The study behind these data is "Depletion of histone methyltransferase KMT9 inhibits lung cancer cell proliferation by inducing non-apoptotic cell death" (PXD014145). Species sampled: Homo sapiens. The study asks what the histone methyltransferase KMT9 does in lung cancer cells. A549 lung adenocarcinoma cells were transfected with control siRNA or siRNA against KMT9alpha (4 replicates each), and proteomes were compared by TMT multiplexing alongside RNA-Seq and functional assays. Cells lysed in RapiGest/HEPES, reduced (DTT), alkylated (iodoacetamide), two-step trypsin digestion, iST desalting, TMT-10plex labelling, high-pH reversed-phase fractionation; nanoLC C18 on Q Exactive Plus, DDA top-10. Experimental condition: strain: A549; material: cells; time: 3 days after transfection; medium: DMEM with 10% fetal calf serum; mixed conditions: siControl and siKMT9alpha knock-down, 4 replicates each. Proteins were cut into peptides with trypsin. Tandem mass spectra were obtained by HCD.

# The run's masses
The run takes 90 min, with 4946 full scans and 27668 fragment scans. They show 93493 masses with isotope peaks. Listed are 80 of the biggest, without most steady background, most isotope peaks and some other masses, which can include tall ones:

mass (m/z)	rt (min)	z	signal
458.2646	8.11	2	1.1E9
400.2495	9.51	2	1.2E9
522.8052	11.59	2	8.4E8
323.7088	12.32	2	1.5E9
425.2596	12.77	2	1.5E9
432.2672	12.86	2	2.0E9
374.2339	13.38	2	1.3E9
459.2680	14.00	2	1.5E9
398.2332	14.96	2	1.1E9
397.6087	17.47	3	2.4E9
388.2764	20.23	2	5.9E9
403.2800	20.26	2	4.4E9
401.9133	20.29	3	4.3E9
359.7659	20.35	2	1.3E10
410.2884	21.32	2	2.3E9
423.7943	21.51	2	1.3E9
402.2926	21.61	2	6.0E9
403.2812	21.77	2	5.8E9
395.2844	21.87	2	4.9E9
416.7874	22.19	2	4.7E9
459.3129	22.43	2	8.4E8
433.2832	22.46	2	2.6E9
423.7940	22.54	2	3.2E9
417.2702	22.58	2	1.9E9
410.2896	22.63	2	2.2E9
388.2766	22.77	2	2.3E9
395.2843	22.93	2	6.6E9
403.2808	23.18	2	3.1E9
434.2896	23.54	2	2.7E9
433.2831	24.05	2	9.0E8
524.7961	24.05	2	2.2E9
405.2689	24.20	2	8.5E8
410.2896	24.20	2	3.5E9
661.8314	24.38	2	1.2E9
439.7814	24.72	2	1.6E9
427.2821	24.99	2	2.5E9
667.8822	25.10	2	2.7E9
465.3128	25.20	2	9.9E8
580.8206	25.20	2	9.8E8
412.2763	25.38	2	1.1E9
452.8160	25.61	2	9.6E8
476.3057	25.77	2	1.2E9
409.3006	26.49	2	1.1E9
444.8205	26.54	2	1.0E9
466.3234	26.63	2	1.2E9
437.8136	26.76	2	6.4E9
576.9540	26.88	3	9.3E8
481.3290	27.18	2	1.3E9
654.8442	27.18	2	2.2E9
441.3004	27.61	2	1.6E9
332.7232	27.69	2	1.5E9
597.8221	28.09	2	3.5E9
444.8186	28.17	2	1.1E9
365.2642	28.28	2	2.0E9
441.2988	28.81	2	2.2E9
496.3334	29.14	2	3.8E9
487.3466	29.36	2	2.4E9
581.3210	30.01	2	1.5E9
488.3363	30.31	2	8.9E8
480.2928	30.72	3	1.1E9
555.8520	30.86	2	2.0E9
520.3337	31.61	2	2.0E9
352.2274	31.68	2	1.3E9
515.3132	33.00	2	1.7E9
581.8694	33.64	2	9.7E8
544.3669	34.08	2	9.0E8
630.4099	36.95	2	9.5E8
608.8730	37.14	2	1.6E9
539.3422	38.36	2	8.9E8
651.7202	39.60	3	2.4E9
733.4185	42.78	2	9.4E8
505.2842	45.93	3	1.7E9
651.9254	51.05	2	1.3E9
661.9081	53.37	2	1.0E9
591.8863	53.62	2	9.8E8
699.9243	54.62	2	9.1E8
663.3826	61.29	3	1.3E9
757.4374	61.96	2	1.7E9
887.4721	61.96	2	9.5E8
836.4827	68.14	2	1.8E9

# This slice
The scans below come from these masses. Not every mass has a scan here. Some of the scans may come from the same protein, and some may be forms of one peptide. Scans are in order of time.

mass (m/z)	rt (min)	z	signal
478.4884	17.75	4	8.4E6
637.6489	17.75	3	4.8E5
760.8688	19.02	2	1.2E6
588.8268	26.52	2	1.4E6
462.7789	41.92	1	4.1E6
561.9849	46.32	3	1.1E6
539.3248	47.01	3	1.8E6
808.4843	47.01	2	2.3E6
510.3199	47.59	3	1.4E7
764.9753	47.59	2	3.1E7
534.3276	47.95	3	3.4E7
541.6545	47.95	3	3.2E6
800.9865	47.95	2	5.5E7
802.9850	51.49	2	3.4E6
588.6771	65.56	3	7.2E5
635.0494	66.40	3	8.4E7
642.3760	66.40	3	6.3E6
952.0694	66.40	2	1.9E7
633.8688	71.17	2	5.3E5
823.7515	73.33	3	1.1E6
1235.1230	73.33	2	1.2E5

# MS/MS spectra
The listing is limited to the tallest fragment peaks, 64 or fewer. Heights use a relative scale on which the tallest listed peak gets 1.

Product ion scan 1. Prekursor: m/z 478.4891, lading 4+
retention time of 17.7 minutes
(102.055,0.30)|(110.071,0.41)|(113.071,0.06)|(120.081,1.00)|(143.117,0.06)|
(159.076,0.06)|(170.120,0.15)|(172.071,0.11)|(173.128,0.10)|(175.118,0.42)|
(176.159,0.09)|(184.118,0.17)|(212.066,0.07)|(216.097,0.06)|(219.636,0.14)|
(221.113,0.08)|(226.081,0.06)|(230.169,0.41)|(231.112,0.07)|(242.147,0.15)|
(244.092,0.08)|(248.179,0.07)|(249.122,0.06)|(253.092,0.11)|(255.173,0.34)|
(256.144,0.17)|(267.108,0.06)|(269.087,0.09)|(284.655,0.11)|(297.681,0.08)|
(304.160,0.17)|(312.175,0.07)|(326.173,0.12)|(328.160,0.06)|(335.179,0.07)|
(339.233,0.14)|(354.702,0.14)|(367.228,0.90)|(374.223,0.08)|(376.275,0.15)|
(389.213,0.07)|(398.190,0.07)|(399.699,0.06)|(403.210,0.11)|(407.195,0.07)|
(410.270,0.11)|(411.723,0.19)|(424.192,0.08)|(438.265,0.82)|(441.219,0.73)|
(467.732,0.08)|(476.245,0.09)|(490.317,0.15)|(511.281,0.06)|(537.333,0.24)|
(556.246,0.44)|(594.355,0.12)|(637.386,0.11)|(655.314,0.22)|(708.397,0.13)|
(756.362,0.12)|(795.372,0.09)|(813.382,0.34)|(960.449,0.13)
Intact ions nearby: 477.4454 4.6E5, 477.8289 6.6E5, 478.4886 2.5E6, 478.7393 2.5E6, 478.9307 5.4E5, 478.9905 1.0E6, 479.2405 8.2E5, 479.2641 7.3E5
Labelled peaks:
175.118  y1 +R
304.160  y2 +E
441.219  y3 +H
221.113  y3^2
556.246  y4 +D
655.314  y5 +V
328.160  y5^2
756.362  y6 +T
813.382  y7 +G
407.195  y7^2
960.449  y8 +F
367.228  b1 +(+229.16)-H
184.118  b1^2
438.265  b2 +A
219.636  b2^2
537.333  b3 +V
594.355  b4 +G
297.681  b4^2
708.397  b5 +N
354.702  b5^2
411.723  b6^2 +N
476.245  b7^2 +E
424.192  y3-17
795.372  y7-18
398.190  y7-18^2
403.210  b6-17^2
467.732  b7-17^2
339.233  a1
410.270  a2
159.076  internal-GT
172.071  internal-GN
216.097  internal-NE-28
226.081  internal-NE-18
244.092  internal-NE
253.092  internal-DH
267.108  internal-HE
102.055  imm(E)
110.071  imm(H)
120.081  imm(F)
230.169  whole tag
Sequence: (+229.16)-HAVGNNEFGTVDHER - 99%
From: [Pyruvate dehydrogenase [acetyl-transferring]]-phosphatase 1, mitochondrial (PDP1, Q9P0J1)

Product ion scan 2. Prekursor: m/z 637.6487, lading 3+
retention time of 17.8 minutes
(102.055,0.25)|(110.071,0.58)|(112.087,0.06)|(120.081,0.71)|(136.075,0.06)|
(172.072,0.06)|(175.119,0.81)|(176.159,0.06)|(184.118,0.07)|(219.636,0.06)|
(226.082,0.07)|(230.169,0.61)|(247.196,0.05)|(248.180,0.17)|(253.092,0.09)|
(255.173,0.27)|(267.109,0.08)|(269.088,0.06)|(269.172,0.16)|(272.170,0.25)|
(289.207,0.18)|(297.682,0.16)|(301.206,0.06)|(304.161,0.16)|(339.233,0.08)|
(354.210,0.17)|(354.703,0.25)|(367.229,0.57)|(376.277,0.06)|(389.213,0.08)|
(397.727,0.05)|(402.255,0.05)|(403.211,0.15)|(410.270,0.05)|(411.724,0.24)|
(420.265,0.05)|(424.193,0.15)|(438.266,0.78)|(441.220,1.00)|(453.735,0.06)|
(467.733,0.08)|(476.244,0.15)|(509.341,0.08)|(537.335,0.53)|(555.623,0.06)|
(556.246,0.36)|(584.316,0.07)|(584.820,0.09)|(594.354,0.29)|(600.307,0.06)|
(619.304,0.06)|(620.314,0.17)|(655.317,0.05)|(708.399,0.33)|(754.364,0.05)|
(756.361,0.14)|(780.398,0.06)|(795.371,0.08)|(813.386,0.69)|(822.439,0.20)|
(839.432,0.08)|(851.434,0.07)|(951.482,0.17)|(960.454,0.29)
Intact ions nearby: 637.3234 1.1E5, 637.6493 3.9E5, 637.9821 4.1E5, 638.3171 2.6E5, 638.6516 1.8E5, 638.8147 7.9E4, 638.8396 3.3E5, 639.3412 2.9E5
Same neutral mass as scan 1, in a different charge state and at about the same time. Recurring here: scan 1's y1, y2, y3, y4, y5, y6, y7 and y8.
Labelled peaks:
175.119  y1 +R
304.161  y2 +E
441.220  y3 +H
556.246  y4 +D
655.317  y5 +V
756.361  y6 +T
813.386  y7 +G
960.454  y8 +F
367.229  b1 +(+229.16)-H
184.118  b1^2
438.266  b2 +A
219.636  b2^2
537.335  b3 +V
269.172  b3^2
594.354  b4 +G
297.682  b4^2
708.399  b5 +N
354.703  b5^2
822.439  b6 +N
411.724  b6^2
951.482  b7 +E
476.244  b7^2
424.193  y3-17
795.371  y7-18
403.211  b6-17^2
467.733  b7-17^2
339.233  a1
410.270  a2
509.341  a3
172.072  internal-GN
253.092  internal-DH
267.109  internal-HE
102.055  imm(E)
110.071  imm(H)
112.087  imm(R-17)
120.081  imm(F)
230.169  whole tag
Sequence: (+229.16)-HAVGNNEFGTVDHER - 99%
From: [Pyruvate dehydrogenase [acetyl-transferring]]-phosphatase 1, mitochondrial (PDP1, Q9P0J1)

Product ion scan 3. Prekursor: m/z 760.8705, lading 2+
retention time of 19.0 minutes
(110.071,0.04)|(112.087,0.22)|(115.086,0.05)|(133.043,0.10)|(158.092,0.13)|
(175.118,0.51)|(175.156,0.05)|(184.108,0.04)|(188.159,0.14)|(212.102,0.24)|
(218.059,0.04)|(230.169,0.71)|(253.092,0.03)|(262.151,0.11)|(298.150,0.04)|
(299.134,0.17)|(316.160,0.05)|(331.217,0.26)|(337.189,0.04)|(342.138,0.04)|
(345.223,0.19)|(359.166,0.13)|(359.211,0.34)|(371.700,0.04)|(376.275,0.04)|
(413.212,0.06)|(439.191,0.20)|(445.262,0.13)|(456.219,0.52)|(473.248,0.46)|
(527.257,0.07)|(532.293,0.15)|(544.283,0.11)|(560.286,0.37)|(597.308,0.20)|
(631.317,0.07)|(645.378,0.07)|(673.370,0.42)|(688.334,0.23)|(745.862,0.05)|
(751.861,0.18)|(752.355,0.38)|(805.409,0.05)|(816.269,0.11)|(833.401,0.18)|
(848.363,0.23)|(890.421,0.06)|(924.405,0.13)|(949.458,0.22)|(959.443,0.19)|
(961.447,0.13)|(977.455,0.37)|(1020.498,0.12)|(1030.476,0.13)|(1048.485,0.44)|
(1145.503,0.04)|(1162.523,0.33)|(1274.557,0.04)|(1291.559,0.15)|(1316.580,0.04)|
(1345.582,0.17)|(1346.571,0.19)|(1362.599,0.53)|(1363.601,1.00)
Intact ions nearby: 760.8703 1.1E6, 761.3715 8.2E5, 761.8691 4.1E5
Labelled peaks:
175.118  y1 +R
262.151  y2 +S
544.283  y5 +APN
631.317  y6 +S
316.160  y6^2
688.334  y7 +G
848.363  y8 +C(+57.02)
961.447  y9 +L
1162.523  y11 +NS
359.211  b1 +(+229.16)-E
560.286  b3 +NS
673.370  b4 +L
833.401  b5 +C(+57.02)
890.421  b6 +G
977.455  b7 +S
1048.485  b8 +A
158.092  y1-17
359.166  y3-17
456.219  y4-17
527.257  y5-17
1145.503  y11-17
959.443  b7-18
1030.476  b8-18
331.217  a1
445.262  a2
532.293  a3
645.378  a4
805.409  a5
949.458  a7
1020.498  a8
751.861  p-18^2
752.355  p-17^2
184.108  internal-PN-28
212.102  internal-PN
218.059  internal-C(+57.02)G
299.134  internal-PNS
112.087  imm(R-17)
133.043  imm(C(cam))
230.169  whole tag
Sequence: (+229.16)-ENSLC(+57.02)GSAPNSR - 99%
From: DNA excision repair protein ERCC-6-like (ERCC6L, Q2NKX8)

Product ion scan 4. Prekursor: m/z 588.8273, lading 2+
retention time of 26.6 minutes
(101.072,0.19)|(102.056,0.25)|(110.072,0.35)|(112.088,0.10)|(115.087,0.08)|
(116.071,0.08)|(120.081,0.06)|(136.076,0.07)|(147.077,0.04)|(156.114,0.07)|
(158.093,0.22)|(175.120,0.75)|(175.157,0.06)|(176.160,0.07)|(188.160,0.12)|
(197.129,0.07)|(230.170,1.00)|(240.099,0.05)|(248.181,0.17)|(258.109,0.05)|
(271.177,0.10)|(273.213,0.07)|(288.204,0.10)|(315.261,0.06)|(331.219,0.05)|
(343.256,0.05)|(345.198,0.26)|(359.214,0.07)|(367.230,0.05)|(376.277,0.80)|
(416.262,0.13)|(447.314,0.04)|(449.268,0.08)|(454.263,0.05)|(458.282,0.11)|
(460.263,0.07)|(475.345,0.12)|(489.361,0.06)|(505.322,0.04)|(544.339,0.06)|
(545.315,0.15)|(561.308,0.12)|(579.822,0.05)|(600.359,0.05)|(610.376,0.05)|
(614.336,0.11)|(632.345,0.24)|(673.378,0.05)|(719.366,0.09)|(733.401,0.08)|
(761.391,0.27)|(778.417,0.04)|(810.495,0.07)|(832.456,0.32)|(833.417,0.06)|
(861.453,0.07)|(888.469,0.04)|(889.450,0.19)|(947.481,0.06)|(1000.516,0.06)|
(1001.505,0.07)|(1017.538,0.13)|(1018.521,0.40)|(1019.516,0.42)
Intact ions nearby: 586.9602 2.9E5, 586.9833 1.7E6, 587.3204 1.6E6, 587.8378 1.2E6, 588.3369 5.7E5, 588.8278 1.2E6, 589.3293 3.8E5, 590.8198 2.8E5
Labelled peaks:
175.120  y1 +R
288.204  y2 +I
416.262  y3 +Q
719.366  y6 +SSE
832.456  y7 +L
345.198  b1 +(+229.16)-D
458.282  b2 +L
545.315  b3 +S
632.345  b4 +S
761.391  b5 +E
889.450  b6 +Q
158.093  y1-17
271.177  y2-17
614.336  b4-18
861.453  a6
579.822  p-18^2
101.072  imm(Q)
102.056  imm(E)
112.088  imm(R-17)
230.170  whole tag
Sequence: (+229.16)-DLSSEQIR - 99%
From: Centrosomal protein of 128 kDa (CEP128, Q6ZU80)

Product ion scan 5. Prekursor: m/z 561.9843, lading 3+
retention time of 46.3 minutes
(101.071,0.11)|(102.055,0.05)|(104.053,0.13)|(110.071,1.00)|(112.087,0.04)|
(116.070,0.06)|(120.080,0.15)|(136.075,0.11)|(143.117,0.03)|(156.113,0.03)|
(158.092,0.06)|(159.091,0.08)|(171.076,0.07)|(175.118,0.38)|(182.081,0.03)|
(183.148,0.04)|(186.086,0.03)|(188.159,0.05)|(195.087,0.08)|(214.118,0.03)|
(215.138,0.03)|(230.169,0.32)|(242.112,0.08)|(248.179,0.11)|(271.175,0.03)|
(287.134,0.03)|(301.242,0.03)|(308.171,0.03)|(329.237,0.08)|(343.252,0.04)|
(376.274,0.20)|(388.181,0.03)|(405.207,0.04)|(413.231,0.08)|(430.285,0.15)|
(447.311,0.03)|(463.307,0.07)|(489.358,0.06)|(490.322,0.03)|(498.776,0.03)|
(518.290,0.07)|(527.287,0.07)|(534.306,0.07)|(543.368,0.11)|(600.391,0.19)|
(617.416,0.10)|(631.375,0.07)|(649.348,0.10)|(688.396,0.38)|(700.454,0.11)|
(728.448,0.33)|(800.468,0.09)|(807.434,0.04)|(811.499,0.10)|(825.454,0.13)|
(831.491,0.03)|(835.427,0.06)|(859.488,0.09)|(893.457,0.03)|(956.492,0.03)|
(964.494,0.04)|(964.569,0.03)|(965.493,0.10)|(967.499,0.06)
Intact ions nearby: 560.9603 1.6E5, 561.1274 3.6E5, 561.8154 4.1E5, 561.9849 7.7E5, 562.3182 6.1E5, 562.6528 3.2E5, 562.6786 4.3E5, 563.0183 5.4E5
Labelled peaks:
175.118  y1 +R
405.207  y3 +TE
518.290  y4 +L
631.375  y5 +L
688.396  y6 +G
825.454  y7 +H
413.231  y7^2
956.492  y8 +M
329.237  b1 +(+229.16)-V
430.285  b2 +T
543.368  b3 +L
600.391  b4 +G
728.448  b5 +Q
859.488  b6 +M
498.776  b7^2 +H
527.287  b8^2 +G
158.092  y1-17
287.134  y2-17
388.181  y3-17
301.242  a1
700.454  a5
831.491  a6
186.086  internal-GQ
195.087  internal-HG
215.138  internal-TL
308.171  internal-HGL
101.071  imm(Q)
102.055  imm(E)
104.053  imm(M)
110.071  imm(H)
112.087  imm(R-17)
230.169  whole tag
Sequence: (+229.16)-VTLGQMHGLLTER - 99%
From: [Pyruvate dehydrogenase [acetyl-transferring]]-phosphatase 1, mitochondrial (PDP1, Q9P0J1)

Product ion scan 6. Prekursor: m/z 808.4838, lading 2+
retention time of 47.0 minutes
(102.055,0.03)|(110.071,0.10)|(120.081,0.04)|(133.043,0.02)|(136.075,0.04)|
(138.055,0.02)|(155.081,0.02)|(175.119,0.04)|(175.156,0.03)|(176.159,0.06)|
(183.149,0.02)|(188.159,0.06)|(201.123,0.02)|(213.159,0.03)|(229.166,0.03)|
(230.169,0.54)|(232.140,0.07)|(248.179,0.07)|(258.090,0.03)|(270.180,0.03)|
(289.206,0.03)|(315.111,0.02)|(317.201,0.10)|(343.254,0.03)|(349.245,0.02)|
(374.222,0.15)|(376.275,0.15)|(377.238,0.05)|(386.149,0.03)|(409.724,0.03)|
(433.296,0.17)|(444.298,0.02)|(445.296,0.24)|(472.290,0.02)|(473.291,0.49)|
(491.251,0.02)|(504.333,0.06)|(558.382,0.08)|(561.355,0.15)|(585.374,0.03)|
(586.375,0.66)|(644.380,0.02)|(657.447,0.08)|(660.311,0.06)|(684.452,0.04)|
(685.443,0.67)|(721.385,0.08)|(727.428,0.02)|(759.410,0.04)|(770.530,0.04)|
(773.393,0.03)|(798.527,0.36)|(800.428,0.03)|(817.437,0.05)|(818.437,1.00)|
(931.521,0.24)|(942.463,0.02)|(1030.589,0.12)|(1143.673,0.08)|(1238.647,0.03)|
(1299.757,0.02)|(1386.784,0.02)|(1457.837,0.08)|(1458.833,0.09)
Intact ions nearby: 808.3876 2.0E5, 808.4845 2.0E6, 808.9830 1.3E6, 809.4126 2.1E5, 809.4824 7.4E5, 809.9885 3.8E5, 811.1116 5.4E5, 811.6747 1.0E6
Labelled peaks:
376.275  y1 +K(+229.16)
433.296  y2 +G
504.333  y3 +A
561.355  y4 +G
721.385  y5 +C(+57.02)
818.437  y6 +P
409.724  y6^2
931.521  y7 +L
1030.589  y8 +V
1143.673  y9 +I
1299.757  y11 +GV
317.201  b1 +(+229.16)-S
374.222  b2 +G
473.291  b3 +V
586.375  b4 +I
685.443  b5 +V
798.527  b6 +L
289.206  a1
445.296  a3
558.382  a4
657.447  a5
770.530  a6
213.159  internal-VI
258.090  internal-PC(+57.02)
270.180  internal-GVI
315.111  internal-PC(+57.02)G
386.149  internal-PC(+57.02)GA
133.043  imm(C(cam))
230.169  whole tag
Sequence: (+229.16)-SGVIVLPC(+57.02)GAGK(+229.16) - 99%
From: General transcription and DNA repair factor IIH helicase/translocase subunit XPB (ERCC3, P19447)

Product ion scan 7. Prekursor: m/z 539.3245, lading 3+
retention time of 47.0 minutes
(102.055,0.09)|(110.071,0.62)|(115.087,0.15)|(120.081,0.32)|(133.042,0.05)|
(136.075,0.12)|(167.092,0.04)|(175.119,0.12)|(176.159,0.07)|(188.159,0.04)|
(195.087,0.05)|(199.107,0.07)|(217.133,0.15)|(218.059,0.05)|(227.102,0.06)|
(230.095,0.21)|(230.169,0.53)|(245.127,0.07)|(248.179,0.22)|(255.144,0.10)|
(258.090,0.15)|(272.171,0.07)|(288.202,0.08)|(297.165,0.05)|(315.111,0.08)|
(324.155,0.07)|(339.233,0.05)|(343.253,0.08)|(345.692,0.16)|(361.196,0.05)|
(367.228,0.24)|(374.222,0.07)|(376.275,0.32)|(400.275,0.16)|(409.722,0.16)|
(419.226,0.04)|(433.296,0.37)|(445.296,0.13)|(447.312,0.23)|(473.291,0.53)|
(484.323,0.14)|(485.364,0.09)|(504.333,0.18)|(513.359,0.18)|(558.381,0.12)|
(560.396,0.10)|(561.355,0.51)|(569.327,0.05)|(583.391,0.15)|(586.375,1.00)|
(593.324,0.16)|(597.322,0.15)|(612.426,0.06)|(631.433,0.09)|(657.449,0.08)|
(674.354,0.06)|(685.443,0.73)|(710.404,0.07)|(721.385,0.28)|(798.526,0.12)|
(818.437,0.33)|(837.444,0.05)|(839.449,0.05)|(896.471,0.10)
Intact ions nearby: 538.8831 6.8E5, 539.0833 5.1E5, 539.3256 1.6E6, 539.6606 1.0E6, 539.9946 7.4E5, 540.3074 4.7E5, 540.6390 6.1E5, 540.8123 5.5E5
The same neutral mass as scan 6, in a different charge state and at about the same time. Shared peaks include that scan's b6, y1, y2, y3, y4, y5, y6 and y6^2.
Labelled peaks:
376.275  y1 +K(+229.16)
433.296  y2 +G
504.333  y3 +A
561.355  y4 +G
721.385  y5 +C(+57.02)
361.196  y5^2
818.437  y6 +P
409.722  y6^2
374.222  b2 +(+229.16)-SG
473.291  b3 +V
586.375  b4 +I
685.443  b5 +V
798.526  b6 +L
445.296  a3
558.381  a4
657.449  a5
218.059  internal-C(+57.02)G
230.095  internal-PC(+57.02)-28
258.090  internal-PC(+57.02)
315.111  internal-PC(+57.02)G
133.042  imm(C(cam))
230.169  whole tag
Sequence: (+229.16)-SGVIVLPC(+57.02)GAGK(+229.16) - 99%
From: General transcription and DNA repair factor IIH helicase/translocase subunit XPB (ERCC3, P19447)

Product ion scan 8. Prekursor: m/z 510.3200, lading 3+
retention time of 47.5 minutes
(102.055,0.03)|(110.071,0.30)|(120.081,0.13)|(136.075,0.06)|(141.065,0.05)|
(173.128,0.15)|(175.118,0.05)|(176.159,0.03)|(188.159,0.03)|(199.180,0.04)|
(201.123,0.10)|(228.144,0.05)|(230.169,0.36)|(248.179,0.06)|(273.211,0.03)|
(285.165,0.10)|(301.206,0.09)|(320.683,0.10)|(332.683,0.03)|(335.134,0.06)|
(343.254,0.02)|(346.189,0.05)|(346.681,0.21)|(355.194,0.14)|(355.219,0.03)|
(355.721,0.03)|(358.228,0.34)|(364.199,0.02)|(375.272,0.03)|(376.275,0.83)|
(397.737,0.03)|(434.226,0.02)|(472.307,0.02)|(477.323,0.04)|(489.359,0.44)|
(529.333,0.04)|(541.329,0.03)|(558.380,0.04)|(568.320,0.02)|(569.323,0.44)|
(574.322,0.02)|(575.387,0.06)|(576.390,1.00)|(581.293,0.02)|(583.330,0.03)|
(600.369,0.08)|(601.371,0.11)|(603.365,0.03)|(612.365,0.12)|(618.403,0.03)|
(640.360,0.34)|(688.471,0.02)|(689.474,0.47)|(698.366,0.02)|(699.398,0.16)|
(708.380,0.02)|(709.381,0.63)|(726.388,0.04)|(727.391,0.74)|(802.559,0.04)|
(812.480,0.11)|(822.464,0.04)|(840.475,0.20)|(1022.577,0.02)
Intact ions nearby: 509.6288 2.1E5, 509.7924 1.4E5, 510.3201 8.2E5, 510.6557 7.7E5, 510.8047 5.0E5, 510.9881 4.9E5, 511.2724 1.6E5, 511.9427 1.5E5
Labelled peaks:
376.275  y1 +K(+229.16)
489.359  y2 +L
576.390  y3 +S
689.474  y4 +I
802.559  y5 +I
301.206  b1 +(+229.16)-A
358.228  b2 +G
569.323  b4 +PN
640.360  b5 +A
727.391  b6 +S
840.475  b7 +I
558.380  y3-18
472.307  y7-17^2
709.381  b6-18
822.464  b7-18
1022.577  b9-18
273.211  a1
541.329  a4
612.365  a5
699.398  a6
812.480  a7
173.128  internal-SI-28
201.123  internal-SI
230.169  whole tag
Sequence: (+229.16)-AGPNASIISLK(+229.16) - 99%
From: RNA cytidine acetyltransferase (NAT10, Q9H0A0)

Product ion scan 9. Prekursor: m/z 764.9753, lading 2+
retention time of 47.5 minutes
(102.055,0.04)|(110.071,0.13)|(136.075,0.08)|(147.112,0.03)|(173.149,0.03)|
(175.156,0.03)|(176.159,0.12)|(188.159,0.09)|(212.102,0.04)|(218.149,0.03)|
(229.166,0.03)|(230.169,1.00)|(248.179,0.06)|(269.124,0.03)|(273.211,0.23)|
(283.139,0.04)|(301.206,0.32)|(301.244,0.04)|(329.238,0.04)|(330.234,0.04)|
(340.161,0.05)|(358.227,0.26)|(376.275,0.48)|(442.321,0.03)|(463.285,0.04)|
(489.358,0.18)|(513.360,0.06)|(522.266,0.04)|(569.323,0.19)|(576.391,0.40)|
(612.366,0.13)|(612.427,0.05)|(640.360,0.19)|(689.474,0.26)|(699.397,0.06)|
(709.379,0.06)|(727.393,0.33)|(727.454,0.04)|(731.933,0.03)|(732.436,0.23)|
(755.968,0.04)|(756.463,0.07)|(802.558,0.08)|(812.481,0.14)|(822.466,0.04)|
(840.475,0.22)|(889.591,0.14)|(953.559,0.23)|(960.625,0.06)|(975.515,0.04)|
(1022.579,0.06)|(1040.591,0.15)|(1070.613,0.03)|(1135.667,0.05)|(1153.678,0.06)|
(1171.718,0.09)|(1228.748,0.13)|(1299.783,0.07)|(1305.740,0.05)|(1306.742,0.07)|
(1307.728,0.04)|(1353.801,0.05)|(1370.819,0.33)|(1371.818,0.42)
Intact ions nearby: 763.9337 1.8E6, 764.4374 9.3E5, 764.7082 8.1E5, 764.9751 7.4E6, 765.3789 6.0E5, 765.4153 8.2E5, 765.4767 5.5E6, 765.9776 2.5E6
The same neutral mass as scan 8, at another charge and at about the same time. Recurring here: that scan's b5, b6, b7, y1, y2, y3, y4 and y5.
Labelled peaks:
376.275  y1 +K(+229.16)
489.358  y2 +L
576.391  y3 +S
689.474  y4 +I
802.558  y5 +I
889.591  y6 +S
960.625  y7 +A
1171.718  y9 +PN
1228.748  y10 +G
301.206  b1 +(+229.16)-A
358.227  b2 +G
569.323  b4 +PN
640.360  b5 +A
727.393  b6 +S
840.475  b7 +I
953.559  b8 +I
1040.591  b9 +S
1153.678  b10 +L
709.379  b6-18
822.466  b7-18
1022.579  b9-18
1135.667  b10-18
273.211  a1
330.234  a2
612.366  a5
699.397  a6
812.481  a7
755.968  p-18^2
756.463  p-17^2
212.102  internal-PN
269.124  internal-GPN
283.139  internal-PNA
340.161  internal-GPNA
230.169  whole tag
Sequence: (+229.16)-AGPNASIISLK(+229.16) - 99%
From: RNA cytidine acetyltransferase (NAT10, Q9H0A0)

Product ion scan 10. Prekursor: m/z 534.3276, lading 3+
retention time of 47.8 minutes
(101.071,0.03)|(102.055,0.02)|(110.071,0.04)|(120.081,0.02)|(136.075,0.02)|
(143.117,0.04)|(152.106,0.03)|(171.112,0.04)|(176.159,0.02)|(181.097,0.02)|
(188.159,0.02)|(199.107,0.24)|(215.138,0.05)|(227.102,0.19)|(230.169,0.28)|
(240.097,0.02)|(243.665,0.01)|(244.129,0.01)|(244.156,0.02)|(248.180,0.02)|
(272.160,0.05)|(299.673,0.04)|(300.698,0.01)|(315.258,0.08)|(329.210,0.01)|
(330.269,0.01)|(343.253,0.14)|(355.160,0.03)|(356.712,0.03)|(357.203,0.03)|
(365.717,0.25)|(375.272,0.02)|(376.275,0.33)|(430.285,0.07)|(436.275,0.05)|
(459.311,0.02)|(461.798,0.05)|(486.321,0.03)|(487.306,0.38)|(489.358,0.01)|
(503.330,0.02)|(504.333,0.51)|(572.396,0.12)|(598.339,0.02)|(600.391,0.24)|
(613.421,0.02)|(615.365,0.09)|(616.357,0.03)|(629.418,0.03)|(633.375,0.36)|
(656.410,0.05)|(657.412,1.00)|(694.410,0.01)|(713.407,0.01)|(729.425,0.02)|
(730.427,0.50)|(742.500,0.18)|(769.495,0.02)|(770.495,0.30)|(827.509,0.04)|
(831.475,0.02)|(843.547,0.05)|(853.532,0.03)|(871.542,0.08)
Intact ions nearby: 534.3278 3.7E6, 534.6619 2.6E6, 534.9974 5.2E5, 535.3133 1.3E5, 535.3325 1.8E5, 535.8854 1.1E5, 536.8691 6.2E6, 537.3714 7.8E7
Labelled peaks:
376.275  y1 +K(+229.16)
504.333  y2 +Q
633.375  y3 +E
730.427  y4 +P
365.717  y4^2
831.475  y5 +T
343.253  b1 +(+229.16)-I
430.285  b2 +S
487.306  b3 +G
600.391  b4 +L
657.412  b5 +G
770.495  b6 +L
871.542  b7 +T
486.321  y2-18
244.156  y2-17^2
615.365  y3-18
713.407  y4-17
356.712  y4-18^2
357.203  y4-17^2
853.532  b7-18
315.258  a1
459.311  a3
572.396  a4
629.418  a5
742.500  a6
843.547  a7
143.117  internal-GL-28
171.112  internal-GL
181.097  internal-TP-18
199.107  internal-TP
215.138  internal-LT
227.102  internal-PE
272.160  internal-GLT
355.160  internal-PEQ
101.071  imm(Q)
102.055  imm(E)
230.169  whole tag
Sequence: (+229.16)-ISGLGLTPEQK(+229.16) - 99%
From: Apoptosis-inducing factor 1, mitochondrial (AIFM1, O95831)

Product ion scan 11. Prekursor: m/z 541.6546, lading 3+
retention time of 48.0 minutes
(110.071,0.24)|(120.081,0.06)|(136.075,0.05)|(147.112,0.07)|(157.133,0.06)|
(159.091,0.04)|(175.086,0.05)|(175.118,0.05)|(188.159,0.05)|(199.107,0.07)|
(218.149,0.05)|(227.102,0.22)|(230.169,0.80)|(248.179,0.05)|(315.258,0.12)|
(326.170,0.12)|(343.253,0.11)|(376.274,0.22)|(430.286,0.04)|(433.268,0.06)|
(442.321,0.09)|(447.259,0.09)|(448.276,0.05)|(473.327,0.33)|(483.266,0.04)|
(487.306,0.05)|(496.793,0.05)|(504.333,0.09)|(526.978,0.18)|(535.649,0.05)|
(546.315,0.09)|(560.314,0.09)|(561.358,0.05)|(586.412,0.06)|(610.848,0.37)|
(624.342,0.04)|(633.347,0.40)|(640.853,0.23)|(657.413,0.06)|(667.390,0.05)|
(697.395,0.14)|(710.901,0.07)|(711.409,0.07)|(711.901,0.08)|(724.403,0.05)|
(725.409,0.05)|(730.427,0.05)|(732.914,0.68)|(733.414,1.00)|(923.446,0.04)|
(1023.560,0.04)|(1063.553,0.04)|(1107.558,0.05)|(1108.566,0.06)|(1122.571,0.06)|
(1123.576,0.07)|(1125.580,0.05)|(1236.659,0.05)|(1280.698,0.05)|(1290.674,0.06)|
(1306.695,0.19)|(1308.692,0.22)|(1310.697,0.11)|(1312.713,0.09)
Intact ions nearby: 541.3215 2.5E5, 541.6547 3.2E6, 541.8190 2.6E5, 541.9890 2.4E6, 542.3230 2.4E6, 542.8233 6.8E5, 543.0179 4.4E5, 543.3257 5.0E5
Labelled peaks:
376.274  y1 +K(+229.16)
504.333  y2 +Q
1023.560  y7
1280.698  y10 +SGL
640.853  y10^2
343.253  b1 +(+229.16)-I
430.286  b2 +S
487.306  b3 +G
657.413  b5 +LG
560.314  y8-17^2
315.258  a1
535.649  p-18^3
230.169  whole tag
Sequence: (+229.16)-ISGLGLTPEQK(+229.16) with a sodium ion in place of a proton (+21.982 Da) (unlocalised) - 40%
From: Apoptosis-inducing factor 1, mitochondrial (AIFM1, O95831), if the peptide is right

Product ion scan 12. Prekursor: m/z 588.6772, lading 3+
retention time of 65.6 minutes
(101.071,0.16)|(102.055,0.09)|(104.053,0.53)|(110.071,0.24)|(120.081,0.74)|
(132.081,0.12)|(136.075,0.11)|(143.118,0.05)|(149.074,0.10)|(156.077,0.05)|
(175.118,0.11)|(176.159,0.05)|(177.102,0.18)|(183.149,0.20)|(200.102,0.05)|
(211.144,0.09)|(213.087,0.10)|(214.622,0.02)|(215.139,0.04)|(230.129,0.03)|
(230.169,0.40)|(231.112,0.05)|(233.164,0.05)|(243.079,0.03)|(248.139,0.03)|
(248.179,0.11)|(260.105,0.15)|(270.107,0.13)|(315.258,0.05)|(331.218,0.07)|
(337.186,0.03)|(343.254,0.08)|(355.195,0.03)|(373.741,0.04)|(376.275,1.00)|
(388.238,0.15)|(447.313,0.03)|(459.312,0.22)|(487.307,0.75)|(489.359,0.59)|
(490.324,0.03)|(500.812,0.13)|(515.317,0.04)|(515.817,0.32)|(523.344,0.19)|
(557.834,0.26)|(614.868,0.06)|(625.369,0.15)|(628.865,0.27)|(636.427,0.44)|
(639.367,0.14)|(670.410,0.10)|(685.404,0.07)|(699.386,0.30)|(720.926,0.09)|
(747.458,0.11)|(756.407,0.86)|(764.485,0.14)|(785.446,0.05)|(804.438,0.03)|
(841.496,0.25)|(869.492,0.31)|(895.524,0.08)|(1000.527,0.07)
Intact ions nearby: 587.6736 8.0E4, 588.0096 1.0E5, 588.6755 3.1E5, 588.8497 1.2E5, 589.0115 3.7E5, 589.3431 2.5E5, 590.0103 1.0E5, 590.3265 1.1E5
Labelled peaks:
376.275  y1 +K(+229.16)
489.359  y2 +I
636.427  y3 +F
764.485  y4 +Q
895.524  y5 +M
331.218  b1 +(+229.16)-T
388.238  b2 +G
487.307  b3 +V
699.386  b5 +PD
756.407  b6 +G
869.492  b7 +I
1000.527  b8 +M
747.458  y4-17
459.312  a3
841.496  a7
213.087  internal-PD
260.105  internal-MQ
270.107  internal-PDG
101.071  imm(Q)
104.053  imm(M)
120.081  imm(F)
230.169  whole tag
Sequence: (+229.16)-TGVPDGIMQFIK(+229.16) - 99%
From: General transcription and DNA repair factor IIH helicase/translocase subunit XPB (ERCC3, P19447)

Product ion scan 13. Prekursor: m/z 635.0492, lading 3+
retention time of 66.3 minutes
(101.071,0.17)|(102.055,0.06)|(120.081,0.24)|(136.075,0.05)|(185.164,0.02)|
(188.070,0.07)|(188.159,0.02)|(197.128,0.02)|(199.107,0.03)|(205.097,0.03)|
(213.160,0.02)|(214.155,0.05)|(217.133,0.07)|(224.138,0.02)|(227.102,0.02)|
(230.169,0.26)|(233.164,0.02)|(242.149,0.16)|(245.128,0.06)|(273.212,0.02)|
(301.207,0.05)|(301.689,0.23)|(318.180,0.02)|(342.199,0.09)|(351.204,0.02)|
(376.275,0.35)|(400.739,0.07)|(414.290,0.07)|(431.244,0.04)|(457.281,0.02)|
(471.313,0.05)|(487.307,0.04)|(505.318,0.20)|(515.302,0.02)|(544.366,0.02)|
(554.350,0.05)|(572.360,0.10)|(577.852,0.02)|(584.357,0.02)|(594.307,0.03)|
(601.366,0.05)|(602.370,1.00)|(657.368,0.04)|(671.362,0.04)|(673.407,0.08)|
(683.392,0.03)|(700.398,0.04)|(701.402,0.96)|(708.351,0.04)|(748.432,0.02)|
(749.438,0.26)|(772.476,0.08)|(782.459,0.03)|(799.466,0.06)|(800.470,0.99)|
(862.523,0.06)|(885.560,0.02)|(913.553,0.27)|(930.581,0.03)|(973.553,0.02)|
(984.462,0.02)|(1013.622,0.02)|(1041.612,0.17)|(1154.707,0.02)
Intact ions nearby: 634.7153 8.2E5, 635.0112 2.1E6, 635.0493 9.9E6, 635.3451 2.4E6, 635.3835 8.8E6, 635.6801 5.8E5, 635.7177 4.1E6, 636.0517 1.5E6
Labelled peaks:
376.275  y1 +K(+229.16)
505.318  y2 +E
602.370  y3 +P
301.689  y3^2
749.438  y4 +F
862.523  y5 +L
301.207  b1 +(+229.16)-A
414.290  b2 +L
471.313  b3 +G
572.360  b4 +T
701.402  b5 +E
800.470  b6 +V
913.553  b7 +I
1041.612  b8 +Q
1154.707  b9 +L
487.307  y2-18
584.357  y3-18
973.553  y6-17
554.350  b4-18
683.392  b5-18
782.459  b6-18
273.212  a1
544.366  a4
673.407  a5
772.476  a6
885.560  a7
1013.622  a8
185.164  internal-VI-28
199.107  internal-PE-28
213.160  internal-VI
214.155  internal-IQ-28
217.133  internal-FP-28
227.102  internal-PE
242.149  internal-IQ
245.128  internal-FP
342.199  internal-EVI
101.071  imm(Q)
102.055  imm(E)
120.081  imm(F)
230.169  whole tag
Sequence: (+229.16)-ALGTEVIQLFPEK(+229.16) - 99%
From: Apoptosis-inducing factor 1, mitochondrial (AIFM1, O95831)

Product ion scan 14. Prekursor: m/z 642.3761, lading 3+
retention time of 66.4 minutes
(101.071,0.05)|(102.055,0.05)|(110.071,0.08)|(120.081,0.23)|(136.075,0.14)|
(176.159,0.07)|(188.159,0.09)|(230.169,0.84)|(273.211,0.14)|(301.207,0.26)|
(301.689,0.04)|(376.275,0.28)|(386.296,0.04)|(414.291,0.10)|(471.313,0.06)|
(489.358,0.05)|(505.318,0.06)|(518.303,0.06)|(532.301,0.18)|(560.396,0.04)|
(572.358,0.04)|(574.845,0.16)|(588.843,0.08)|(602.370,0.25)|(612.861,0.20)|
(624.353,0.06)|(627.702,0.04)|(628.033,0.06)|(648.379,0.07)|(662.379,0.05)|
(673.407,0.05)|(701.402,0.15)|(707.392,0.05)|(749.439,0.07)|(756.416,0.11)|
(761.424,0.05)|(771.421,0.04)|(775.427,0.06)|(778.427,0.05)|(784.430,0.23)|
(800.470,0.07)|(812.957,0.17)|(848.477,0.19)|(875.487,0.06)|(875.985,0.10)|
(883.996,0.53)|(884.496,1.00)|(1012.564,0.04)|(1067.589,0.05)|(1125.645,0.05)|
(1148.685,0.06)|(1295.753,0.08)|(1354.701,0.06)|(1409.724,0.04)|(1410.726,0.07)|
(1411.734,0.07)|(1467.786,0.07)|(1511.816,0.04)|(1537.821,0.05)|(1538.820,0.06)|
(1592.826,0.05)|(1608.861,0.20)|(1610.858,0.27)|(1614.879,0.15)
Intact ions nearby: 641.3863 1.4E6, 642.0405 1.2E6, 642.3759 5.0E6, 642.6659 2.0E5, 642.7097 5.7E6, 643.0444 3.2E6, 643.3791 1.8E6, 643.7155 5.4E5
Labelled peaks: none made
Sequence: none found

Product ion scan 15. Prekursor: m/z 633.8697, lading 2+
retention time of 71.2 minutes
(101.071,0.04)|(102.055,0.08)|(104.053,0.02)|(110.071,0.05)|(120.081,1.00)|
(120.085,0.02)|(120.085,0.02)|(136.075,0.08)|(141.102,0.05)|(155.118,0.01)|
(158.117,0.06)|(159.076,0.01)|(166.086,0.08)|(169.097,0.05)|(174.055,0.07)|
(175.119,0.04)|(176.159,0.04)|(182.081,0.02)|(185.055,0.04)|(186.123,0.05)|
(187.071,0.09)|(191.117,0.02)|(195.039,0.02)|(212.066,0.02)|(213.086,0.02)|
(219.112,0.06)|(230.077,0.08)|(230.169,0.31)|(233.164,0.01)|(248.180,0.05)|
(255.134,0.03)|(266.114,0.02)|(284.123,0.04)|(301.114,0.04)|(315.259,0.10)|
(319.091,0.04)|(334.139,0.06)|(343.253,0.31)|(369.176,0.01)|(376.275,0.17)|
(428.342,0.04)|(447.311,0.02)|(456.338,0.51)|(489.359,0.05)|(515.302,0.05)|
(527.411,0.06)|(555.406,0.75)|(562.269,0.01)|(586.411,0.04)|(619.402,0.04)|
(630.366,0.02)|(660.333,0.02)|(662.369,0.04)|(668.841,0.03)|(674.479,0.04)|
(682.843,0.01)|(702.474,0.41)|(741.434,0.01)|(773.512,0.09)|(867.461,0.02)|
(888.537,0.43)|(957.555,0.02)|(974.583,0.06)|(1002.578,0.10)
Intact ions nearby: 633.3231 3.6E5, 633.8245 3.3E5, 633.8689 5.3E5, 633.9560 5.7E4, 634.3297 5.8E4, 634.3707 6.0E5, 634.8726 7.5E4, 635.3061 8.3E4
Labelled peaks:
166.086  y1 +F
343.253  b1 +(+229.16)-I
456.338  b2 +I
555.406  b3 +V
702.474  b4 +F
773.512  b5 +A
888.537  b6 +D
1002.578  b7 +N
315.259  a1
428.342  a2
527.411  a3
674.479  a4
974.583  a7
159.076  internal-AD-28
187.071  internal-AD
191.117  internal-FA-28
219.112  internal-FA
230.077  internal-DN
301.114  internal-ADN
334.139  internal-FAD
120.081  imm(F)
230.169  whole tag
Sequence: (+229.16)-IIVFADNVF - 99%
From: General transcription and DNA repair factor IIH helicase/translocase subunit XPB (ERCC3, P19447)

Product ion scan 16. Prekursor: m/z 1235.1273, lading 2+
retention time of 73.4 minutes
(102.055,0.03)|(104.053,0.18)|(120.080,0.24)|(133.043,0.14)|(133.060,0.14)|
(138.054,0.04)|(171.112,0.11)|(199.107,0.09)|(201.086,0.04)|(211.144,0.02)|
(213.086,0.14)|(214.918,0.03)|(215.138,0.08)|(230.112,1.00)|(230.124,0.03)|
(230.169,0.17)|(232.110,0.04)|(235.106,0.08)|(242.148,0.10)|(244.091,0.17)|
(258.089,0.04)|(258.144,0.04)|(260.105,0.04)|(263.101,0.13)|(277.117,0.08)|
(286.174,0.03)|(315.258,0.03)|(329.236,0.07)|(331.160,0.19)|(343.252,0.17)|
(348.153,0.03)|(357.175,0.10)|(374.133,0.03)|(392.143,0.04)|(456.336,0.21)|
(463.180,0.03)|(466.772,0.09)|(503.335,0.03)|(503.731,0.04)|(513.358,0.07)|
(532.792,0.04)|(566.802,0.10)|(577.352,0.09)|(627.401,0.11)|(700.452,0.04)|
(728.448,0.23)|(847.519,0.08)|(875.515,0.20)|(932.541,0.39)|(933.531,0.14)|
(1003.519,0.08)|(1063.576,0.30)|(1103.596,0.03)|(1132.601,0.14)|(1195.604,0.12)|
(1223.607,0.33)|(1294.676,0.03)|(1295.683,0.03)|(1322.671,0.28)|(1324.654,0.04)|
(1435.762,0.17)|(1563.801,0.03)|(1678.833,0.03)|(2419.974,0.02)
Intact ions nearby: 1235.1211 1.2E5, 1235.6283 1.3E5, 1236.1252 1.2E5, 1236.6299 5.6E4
Labelled peaks:
133.060  y1 +N
230.112  y2 +P
331.160  y3 +T
343.252  b1 +(+229.16)-I
456.336  b2 +L
513.358  b3 +G
627.401  b4 +N
728.448  b5 +T
875.515  b6 +F
932.541  b7 +G
1063.576  b8 +M
1223.607  b9 +C(+57.02)
1322.671  b10 +V
1435.762  b11 +L
1563.801  b12 +Q
1678.833  b13 +D
213.086  y2-17
315.258  a1
700.452  a5
847.519  a6
1195.604  a9
1294.676  a10
171.112  internal-LG
199.107  internal-TP
201.086  internal-EA
215.138  internal-LT
232.110  internal-C(+57.02)V-28
235.106  internal-DF-28
242.148  internal-LQ
244.091  internal-QD
260.105  internal-C(+57.02)V
263.101  internal-DF
277.117  internal-FE
286.174  internal-ALT
348.153  internal-FEA
357.175  internal-LQD
374.133  internal-DFE-18
392.143  internal-DFE
463.180  internal-DFEA
102.055  imm(E)
104.053  imm(M)
120.080  imm(F)
133.043  imm(C(cam))
230.169  whole tag
1295.683  a10 iso1
Sequence: (+229.16)-ILGNTFGMC(+57.02)VLQDFEALTPN - 99%
From: RNA cytidine acetyltransferase (NAT10, Q9H0A0)

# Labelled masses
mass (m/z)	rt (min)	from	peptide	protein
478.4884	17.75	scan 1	(+229.16)-HAVGNNEFGTVDHER	PDP1
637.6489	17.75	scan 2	(+229.16)-HAVGNNEFGTVDHER	PDP1
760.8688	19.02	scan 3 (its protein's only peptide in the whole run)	(+229.16)-ENSLC(+57.02)GSAPNSR	ERCC6L (rests on one peptide)
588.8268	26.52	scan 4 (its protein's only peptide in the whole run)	(+229.16)-DLSSEQIR	CEP128 (rests on one peptide)
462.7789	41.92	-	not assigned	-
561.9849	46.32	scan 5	(+229.16)-VTLGQMHGLLTER	PDP1
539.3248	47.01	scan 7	(+229.16)-SGVIVLPC(+57.02)GAGK(+229.16)	ERCC3
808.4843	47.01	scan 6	(+229.16)-SGVIVLPC(+57.02)GAGK(+229.16)	ERCC3
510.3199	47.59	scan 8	(+229.16)-AGPNASIISLK(+229.16)	NAT10
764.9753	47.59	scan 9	(+229.16)-AGPNASIISLK(+229.16)	NAT10
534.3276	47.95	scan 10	(+229.16)-ISGLGLTPEQK(+229.16)	AIFM1
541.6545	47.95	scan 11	(+229.16)-ISGLGLTPEQK(+229.16), carrying a sodium ion in place of a proton (+21.982 Da) at an undetermined site (only a guess)	AIFM1, if the peptide is right
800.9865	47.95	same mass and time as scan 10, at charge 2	(+229.16)-ISGLGLTPEQK(+229.16)	AIFM1
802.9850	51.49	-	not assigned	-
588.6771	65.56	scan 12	(+229.16)-TGVPDGIMQFIK(+229.16)	ERCC3
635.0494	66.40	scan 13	(+229.16)-ALGTEVIQLFPEK(+229.16)	AIFM1
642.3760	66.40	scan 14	not assigned	-
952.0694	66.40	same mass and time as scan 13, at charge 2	(+229.16)-ALGTEVIQLFPEK(+229.16)	AIFM1
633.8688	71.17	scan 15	(+229.16)-IIVFADNVF	ERCC3
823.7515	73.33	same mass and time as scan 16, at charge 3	(+229.16)-ILGNTFGMC(+57.02)VLQDFEALTPN	NAT10
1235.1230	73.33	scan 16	(+229.16)-ILGNTFGMC(+57.02)VLQDFEALTPN	NAT10

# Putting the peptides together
- Scans 1, 2 and 5: 2 peptides of [Pyruvate dehydrogenase [acetyl-transferring]]-phosphatase 1, mitochondrial (PDP1, Q9P0J1). These scans cover residues 453-465 and 485-499 of its 537 residues.
- Scans 6, 7, 12 and 15: 3 peptides of General transcription and DNA repair factor IIH helicase/translocase subunit XPB (ERCC3, P19447). These scans cover residues 146-157, 335-346 and 558-566 of its 782 residues.
- Scans 8, 9 and 16: 2 peptides of RNA cytidine acetyltransferase (NAT10, Q9H0A0). These scans cover residues 113-132 and 979-989 of its 1025 residues.
- Scans 10 and 13: 2 peptides of Apoptosis-inducing factor 1, mitochondrial (AIFM1, O95831). These scans cover residues 99-109 and 325-337 of its 613 residues. Scan 11 may belong here too.